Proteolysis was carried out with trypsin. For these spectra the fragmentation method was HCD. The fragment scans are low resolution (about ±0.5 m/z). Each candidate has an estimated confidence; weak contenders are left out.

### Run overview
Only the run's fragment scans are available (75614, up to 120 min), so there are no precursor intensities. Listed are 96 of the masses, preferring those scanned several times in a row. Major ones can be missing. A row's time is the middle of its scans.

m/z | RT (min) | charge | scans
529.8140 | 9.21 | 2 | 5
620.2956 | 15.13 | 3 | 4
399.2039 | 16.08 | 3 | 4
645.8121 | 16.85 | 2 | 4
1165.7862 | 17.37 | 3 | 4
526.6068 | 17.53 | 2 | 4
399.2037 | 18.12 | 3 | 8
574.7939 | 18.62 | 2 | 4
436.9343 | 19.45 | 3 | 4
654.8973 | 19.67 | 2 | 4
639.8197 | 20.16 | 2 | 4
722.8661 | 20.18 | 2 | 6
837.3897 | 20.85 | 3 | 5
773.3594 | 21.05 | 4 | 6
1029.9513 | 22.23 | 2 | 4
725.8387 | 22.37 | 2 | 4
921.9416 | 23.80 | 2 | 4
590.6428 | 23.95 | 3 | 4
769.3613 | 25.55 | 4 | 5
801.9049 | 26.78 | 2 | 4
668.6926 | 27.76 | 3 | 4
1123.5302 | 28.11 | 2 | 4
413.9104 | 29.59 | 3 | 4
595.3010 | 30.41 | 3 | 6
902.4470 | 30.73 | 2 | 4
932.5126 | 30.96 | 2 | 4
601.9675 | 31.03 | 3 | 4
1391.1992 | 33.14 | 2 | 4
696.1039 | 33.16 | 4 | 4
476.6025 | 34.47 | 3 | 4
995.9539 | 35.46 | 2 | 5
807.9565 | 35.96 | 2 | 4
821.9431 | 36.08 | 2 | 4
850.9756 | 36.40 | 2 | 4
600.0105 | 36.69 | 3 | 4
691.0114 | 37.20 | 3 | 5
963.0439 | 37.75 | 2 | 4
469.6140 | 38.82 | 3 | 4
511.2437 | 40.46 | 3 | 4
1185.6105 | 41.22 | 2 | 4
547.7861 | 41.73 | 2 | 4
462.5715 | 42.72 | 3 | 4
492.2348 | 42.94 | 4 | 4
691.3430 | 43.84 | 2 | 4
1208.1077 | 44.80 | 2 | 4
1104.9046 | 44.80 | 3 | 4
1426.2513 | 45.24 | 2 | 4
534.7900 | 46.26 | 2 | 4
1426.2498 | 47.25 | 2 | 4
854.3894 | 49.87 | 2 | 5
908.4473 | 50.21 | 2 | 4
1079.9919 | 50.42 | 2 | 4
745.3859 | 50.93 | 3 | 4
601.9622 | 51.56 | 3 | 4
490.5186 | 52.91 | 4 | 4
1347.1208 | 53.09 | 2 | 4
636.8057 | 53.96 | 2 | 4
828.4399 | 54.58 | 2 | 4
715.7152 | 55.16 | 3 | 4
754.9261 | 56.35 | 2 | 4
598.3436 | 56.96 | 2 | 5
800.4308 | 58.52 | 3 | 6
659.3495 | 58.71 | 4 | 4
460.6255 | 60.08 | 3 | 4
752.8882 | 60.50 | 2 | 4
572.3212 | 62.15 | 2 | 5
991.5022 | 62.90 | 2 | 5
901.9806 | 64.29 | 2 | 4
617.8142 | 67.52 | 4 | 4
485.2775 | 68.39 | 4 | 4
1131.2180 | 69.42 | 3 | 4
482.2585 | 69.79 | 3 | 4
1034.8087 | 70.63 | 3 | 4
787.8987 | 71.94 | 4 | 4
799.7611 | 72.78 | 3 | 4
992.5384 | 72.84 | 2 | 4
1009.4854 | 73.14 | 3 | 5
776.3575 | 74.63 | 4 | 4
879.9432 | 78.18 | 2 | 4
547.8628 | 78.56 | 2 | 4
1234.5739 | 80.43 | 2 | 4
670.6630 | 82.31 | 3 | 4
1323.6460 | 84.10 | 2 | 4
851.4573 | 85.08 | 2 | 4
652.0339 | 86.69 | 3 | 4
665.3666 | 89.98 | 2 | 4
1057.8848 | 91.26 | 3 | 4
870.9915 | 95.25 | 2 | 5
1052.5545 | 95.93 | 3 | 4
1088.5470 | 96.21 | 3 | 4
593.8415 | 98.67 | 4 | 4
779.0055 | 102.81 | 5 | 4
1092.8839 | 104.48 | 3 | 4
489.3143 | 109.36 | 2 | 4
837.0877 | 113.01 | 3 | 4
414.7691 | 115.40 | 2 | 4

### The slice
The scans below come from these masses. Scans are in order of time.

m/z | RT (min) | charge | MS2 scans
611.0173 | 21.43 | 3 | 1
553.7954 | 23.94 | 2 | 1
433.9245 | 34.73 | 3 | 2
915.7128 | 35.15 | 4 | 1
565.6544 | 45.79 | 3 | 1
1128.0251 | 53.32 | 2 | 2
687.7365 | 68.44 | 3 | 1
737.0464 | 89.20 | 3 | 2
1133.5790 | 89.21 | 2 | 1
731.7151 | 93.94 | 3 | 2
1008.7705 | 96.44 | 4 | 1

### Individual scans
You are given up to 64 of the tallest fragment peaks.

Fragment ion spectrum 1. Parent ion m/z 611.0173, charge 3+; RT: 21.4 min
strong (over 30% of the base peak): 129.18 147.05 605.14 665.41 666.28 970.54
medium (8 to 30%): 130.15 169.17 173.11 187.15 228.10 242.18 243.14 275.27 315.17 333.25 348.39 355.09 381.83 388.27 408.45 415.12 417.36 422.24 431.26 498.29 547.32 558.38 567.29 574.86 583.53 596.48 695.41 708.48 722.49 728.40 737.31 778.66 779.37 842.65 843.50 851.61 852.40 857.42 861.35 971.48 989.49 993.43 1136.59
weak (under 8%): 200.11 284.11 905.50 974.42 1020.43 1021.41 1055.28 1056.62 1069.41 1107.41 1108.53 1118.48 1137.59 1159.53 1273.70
Hits: {"LTNRQTFQFHGILKK": "99%"}
Interpreted peaks: 147.05 [y1], 187.15 [a2], 275.27 [y2], 348.39 [y6²⁺], 388.27 [y3], 422.24 [y7²⁺ or b7-H2O²⁺], 431.26 [b7²⁺], 558.38 [y5], 605.14 [parent-H2O³⁺], 695.41 [y6], 722.49 [b12²⁺], 779.37 [b13²⁺], 861.35 [b7], 970.54 [y8], 989.49 [b8], 1108.53 [a9], 1118.48 [b9-H2O], 1136.59 [b9], 1137.59 [b9 M+1], 1273.70 [b10]

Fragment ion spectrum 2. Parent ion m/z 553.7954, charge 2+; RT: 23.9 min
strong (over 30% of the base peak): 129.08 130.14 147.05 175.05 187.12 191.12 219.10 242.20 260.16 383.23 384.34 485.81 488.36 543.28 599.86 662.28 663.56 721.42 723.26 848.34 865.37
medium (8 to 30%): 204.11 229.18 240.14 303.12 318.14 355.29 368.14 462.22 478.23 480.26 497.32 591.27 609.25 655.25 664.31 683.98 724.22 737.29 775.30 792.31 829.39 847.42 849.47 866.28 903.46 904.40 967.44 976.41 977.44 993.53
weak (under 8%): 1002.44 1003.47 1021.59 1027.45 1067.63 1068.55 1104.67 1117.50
Hits: {"IQQQFSDLK": "98%"}
Interpreted peaks: 129.08 [y1-H2O], 147.05 [y1], 242.20 [b2], 260.16 [y2], 462.22 [y4], 480.26 [b4-H2O], 497.32 [y8²⁺], 591.27 [y5-H2O], 609.25 [y5], 737.29 [y6], 829.39 [b7-H2O], 847.42 [b7 or y7-H2O], 865.37 [y7], 866.28 [y7 M+1], 976.41 [y8-NH3], 977.44 [y8-NH3 M+1], 993.53 [y8]

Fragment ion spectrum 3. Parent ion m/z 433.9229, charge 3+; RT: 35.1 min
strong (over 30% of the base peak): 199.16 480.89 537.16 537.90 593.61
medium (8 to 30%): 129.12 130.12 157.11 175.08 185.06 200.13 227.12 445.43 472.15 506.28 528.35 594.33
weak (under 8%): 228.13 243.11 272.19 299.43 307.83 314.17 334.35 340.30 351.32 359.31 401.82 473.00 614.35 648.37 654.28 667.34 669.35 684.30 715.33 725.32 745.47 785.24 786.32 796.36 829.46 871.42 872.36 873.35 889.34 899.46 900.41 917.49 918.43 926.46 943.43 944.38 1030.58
Hits: {"LILASTSPWRR": "99%"}
Interpreted peaks: 157.11 [y1-H2O], 175.08 [y1], 199.16 [a2], 227.12 [b2], 307.83 [y4²⁺], 314.17 [y2-NH3], 340.30 [b3], 351.32 [y5²⁺], 401.82 [y6²⁺], 445.43 [y7²⁺], 472.15 [y8-H2O²⁺ or y8-NH3²⁺], 480.89 [y8²⁺], 528.35 [y9-H2O²⁺], 537.16 [y9²⁺], 593.61 [y10²⁺], 614.35 [y4], 889.34 [y7]

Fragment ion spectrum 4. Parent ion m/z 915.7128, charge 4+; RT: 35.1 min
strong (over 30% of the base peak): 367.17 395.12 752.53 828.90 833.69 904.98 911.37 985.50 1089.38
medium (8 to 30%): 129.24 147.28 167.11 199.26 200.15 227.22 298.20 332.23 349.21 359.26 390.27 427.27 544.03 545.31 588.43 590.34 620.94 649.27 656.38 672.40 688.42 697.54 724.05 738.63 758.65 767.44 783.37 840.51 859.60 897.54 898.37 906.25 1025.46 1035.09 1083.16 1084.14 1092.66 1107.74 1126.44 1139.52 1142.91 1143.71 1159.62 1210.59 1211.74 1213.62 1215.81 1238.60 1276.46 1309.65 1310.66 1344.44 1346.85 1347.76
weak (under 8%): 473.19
Hits: {"LSGHPEFEAGNVHTDFIPQHHKDLLPSHSTIAK": "99%"}
Interpreted peaks: 147.28 [y1], 367.17 [a4], 395.12 [b4], 656.38 [y6], 688.42 [b13²⁺], 724.05 [y13²⁺], 840.51 [y8], 897.54 [b8], 904.98 [y16²⁺], 911.37 [parent-H2O⁴⁺], 1025.46 [b10], 1035.09 [y18²⁺], 1089.38 [y29³⁺], 1092.66 [y19²⁺], 1107.74 [b20²⁺], 1139.52 [b11], 1210.59 [a12], 1211.74 [y21²⁺], 1238.60 [b12], 1309.65 [y12], 1310.66 [y12 M+1], 1346.85 [y24²⁺]

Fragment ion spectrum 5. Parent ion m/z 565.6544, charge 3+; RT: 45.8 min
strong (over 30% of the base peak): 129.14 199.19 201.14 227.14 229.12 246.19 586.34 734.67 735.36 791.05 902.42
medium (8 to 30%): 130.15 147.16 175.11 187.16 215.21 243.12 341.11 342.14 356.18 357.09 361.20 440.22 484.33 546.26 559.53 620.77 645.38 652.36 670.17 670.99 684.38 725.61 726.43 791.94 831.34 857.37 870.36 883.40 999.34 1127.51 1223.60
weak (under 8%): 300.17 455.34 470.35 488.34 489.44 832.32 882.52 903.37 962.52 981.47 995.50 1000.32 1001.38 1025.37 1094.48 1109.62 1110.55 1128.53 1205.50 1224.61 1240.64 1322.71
Hits: {"LLEVIKEHFPQDVK": "99%"}
Interpreted peaks: 129.14 [y1-H2O], 147.16 [y1], 199.19 [a2], 227.14 [b2], 229.12 [y2-NH3], 246.19 [y2], 356.18 [b3], 361.20 [y3], 455.34 [b4], 484.33 [b12³⁺ or y12-H2O³⁺], 489.44 [y4], 546.26 [b9-H2O²⁺], 586.34 [y5], 620.77 [y10²⁺], 670.17 [y11²⁺], 725.61 [b12²⁺], 734.67 [y12²⁺], 870.36 [y7], 962.52 [b8], 981.47 [y8-H2O], 999.34 [y8], 1000.32 [y8 M+1], 1109.62 [b9], 1110.55 [b9 M+1], 1127.51 [y9], 1128.53 [y9 M+1], 1223.60 [y10-NH3], 1224.61 [y10-NH3 M+1], 1240.64 [y10], 1322.71 [y11-NH3]

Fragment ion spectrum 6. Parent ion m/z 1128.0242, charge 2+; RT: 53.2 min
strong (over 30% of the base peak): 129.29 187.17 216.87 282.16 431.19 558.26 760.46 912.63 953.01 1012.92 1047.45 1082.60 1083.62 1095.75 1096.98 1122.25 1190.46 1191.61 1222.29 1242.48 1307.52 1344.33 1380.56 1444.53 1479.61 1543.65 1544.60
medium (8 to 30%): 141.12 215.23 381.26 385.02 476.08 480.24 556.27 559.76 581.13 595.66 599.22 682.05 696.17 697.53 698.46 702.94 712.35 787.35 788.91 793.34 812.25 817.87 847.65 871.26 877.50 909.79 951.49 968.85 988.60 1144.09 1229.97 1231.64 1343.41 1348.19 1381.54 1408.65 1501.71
Hits: {"LTDTPAIVTTDADEMSTQM[+15.9949]AK": "50%", "LTDTPAIVTTDADEM[+15.9949]STQMAK": "35%"}
The doubt is over which residue is modified.
Interpreted peaks (best match): 187.17 [a2], 215.23 [b2], 431.19 [b4], 581.13 [b6-H2O], 599.22 [b6], 712.35 [b7], 793.34 [b8-H2O], 812.25 [y7], 912.63 [b9], 1242.48 [y11], 1343.41 [y12], 1444.53 [y13], 1543.65 [y14], 1544.60 [y14 M+1]

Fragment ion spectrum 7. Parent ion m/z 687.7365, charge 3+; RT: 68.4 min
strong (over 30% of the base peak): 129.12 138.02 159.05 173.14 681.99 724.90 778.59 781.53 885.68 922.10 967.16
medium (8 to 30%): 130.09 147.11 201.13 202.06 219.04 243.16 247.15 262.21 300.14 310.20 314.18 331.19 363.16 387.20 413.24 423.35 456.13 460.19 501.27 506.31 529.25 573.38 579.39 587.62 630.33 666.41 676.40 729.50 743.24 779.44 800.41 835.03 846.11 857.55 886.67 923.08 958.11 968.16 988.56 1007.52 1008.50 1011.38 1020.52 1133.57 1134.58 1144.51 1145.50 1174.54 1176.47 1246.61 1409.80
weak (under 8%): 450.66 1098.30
Hits: {"KYTLPVLILTARDTLTDK": "99%"}
Interpreted peaks: 129.12 [y1-H2O], 147.11 [y1], 262.21 [y2], 363.16 [y3], 506.31 [b4], 676.40 [b12-H2O²⁺], 681.99 [parent-H2O³⁺], 743.24 [b13²⁺], 778.59 [y14²⁺], 835.03 [y15²⁺], 885.68 [y16²⁺], 958.11 [b17²⁺ or y17-H2O²⁺], 967.16 [y17²⁺], 1020.52 [y9], 1133.57 [y10], 1134.58 [y10 M+1], 1246.61 [y11]

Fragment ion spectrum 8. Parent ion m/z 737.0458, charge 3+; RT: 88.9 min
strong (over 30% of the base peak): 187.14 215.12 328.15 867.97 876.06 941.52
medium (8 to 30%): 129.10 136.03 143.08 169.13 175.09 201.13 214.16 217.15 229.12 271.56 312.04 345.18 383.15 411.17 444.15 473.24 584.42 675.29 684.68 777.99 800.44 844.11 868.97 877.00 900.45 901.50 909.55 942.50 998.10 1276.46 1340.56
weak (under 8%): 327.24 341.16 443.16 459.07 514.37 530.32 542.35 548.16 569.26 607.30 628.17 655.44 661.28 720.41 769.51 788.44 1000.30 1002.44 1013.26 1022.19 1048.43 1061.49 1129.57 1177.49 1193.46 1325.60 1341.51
Hits: {"TIIMPVDVFEM[+15.9949]ELSDKAVR": "98%"}
Interpreted peaks: 175.09 [y1], 187.14 [a2], 215.12 [b2], 327.24 [y3-H2O], 328.15 [b3], 345.18 [y3], 473.24 [y4], 584.42 [y15³⁺], 655.44 [b6], 675.29 [y6], 720.41 [y12²⁺], 777.99 [y13²⁺], 788.44 [y7], 876.06 [y15²⁺], 900.45 [y8-NH3], 941.52 [y16²⁺], 998.10 [y17²⁺], 1193.46 [y10], 1340.56 [y11], 1341.51 [y11 M+1]

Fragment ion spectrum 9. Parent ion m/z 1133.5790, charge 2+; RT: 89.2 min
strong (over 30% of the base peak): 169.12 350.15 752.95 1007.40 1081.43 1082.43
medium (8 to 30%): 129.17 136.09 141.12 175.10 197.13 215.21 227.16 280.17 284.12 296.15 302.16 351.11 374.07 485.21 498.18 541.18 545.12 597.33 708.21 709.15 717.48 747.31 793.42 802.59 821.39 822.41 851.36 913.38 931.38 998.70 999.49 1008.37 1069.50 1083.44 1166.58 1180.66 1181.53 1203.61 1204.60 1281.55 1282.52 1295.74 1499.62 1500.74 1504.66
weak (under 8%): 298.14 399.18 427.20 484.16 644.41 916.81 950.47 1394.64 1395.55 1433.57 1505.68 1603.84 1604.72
Hits: {"KTAEDYLGEPVTEAVITVPAY": "90%"}
Interpreted peaks: 136.09 [Y immonium], 284.12 [b3-NH3], 350.15 [y3], 351.11 [y3 M+1], 545.12 [b5], 708.21 [b6], 717.48 [b13²⁺], 752.95 [b14²⁺], 793.42 [a7], 802.59 [b15²⁺], 821.39 [b7], 1007.40 [b9], 1008.37 [b9 M+1], 1203.61 [b11], 1204.60 [b11 M+1], 1433.57 [b13], 1504.66 [b14], 1505.68 [b14 M+1], 1603.84 [b15], 1604.72 [b15 M+1]

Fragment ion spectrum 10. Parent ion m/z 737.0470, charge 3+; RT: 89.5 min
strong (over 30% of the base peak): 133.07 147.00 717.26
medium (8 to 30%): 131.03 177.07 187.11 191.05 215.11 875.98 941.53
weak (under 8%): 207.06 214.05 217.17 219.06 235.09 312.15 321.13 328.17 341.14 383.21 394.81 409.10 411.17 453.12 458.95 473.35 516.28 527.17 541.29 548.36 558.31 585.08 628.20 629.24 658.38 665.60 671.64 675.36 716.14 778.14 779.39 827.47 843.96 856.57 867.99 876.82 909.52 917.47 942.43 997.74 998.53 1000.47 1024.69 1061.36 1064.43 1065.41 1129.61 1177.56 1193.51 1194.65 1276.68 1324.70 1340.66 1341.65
The same precursor as scan 8. Recurring here: that scan's b2, y4, y6, y11, y13²⁺, y15²⁺ and y16²⁺.
Hits: {"TIIMPVDVFEM[+15.9949]ELSDKAVR": "98%"}
Interpreted peaks: 187.11 [a2], 215.11 [b2], 394.81 [y7²⁺], 473.35 [y4], 675.36 [y6], 778.14 [y13²⁺], 827.47 [y14²⁺], 875.98 [y15²⁺], 917.47 [y8], 941.53 [y16²⁺], 1340.66 [y11], 1341.65 [y11 M+1]

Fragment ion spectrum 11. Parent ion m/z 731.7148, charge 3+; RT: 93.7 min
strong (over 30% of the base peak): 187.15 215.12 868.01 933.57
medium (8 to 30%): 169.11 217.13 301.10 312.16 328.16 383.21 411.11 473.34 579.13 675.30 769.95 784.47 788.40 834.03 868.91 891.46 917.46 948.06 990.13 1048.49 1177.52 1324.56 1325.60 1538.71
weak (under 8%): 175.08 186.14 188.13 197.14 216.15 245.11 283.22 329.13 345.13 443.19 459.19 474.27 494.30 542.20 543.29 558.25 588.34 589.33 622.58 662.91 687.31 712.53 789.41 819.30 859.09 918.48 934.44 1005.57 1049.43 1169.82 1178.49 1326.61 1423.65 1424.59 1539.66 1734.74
Relative to scan 8, the neutral mass is about 15.99 Da lighter. Recurring here: that scan's b2, y1, y3, y4, y6 and y7. Shifted by that mass, divided by the ion's charge: scan 8's y10 to 1177.52, y11 to 1324.56, y12²⁺ to 712.53, y13²⁺ to 769.95, y15²⁺ to 868.01.
Hits: {"TIIMPVDVFEMELSDKAVR": "99%"}
Interpreted peaks: 175.08 [y1], 187.15 [a2], 197.14 [b2-H2O], 215.12 [b2], 328.16 [b3 or y3-NH3], 345.13 [y3], 459.19 [b4], 473.34 [y4], 474.27 [y4 M+1], 579.13 [y15³⁺], 588.34 [y5], 662.91 [y11²⁺], 675.30 [y6], 712.53 [y12²⁺], 769.95 [y13²⁺], 788.40 [y7], 789.41 [y7 M+1], 819.30 [y14²⁺], 868.01 [y15²⁺], 917.46 [y8], 918.48 [y8 M+1], 933.57 [y16²⁺], 990.13 [y17²⁺], 1048.49 [y9], 1049.43 [y9 M+1], 1177.52 [y10], 1178.49 [y10 M+1], 1324.56 [y11], 1325.60 [y11 M+1], 1423.65 [y12], 1424.59 [y12 M+1], 1538.71 [y13], 1539.66 [y13 M+1], 1734.74 [y15]

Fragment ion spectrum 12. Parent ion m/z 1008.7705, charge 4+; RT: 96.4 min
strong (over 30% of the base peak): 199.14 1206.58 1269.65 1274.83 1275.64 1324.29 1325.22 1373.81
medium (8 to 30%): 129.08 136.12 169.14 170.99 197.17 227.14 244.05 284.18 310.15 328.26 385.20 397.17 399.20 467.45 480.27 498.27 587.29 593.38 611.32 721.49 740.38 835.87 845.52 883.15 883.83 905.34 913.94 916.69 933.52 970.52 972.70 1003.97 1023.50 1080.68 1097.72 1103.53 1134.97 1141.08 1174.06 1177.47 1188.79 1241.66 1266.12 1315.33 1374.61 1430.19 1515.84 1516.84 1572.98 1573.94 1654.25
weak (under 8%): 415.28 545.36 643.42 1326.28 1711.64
Hits: {"LLTSPVLYDGNLVVGDSEGYLHWINVEDGRFVAQQK": "95%"}
Interpreted peaks: 129.08 [y1-H2O], 136.12 [Y immonium], 199.14 [a2], 227.14 [b2], 310.15 [b3-H2O], 328.26 [b3], 385.20 [y3-H2O], 397.17 [b4-H2O], 415.28 [b4], 467.45 [y8²⁺], 593.38 [b6-H2O], 611.32 [b6], 845.52 [y14²⁺], 883.15 [y23³⁺], 913.94 [y15²⁺], 933.52 [y8], 970.52 [y16²⁺], 1080.68 [y18²⁺], 1103.53 [b21²⁺], 1177.47 [y10], 1188.79 [y20²⁺], 1206.58 [y32³⁺], 1269.65 [y34³⁺ or b12-NH3], 1274.83 [y22²⁺], 1315.33 [y23-H2O²⁺], 1324.29 [y23²⁺], 1373.81 [y24²⁺], 1430.19 [y25²⁺], 1515.84 [y27²⁺], 1711.64 [y30²⁺]

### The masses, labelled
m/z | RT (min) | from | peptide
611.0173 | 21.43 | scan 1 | LTNRQTFQFHGILKK
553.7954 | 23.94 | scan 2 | IQQQFSDLK
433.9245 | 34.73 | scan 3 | LILASTSPWRR
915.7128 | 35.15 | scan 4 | LSGHPEFEAGNVHTDFIPQHHKDLLPSHSTIAK
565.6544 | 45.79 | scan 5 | LLEVIKEHFPQDVK
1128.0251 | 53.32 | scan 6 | LTDTPAIVTTDADEMSTQM[+15.9949]AK (site uncertain)
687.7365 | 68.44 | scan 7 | KYTLPVLILTARDTLTDK
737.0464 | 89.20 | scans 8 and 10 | TIIMPVDVFEM[+15.9949]ELSDKAVR
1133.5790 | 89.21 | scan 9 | KTAEDYLGEPVTEAVITVPAY
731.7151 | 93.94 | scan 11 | TIIMPVDVFEMELSDKAVR
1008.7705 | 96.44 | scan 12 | LLTSPVLYDGNLVVGDSEGYLHWINVEDGRFVAQQK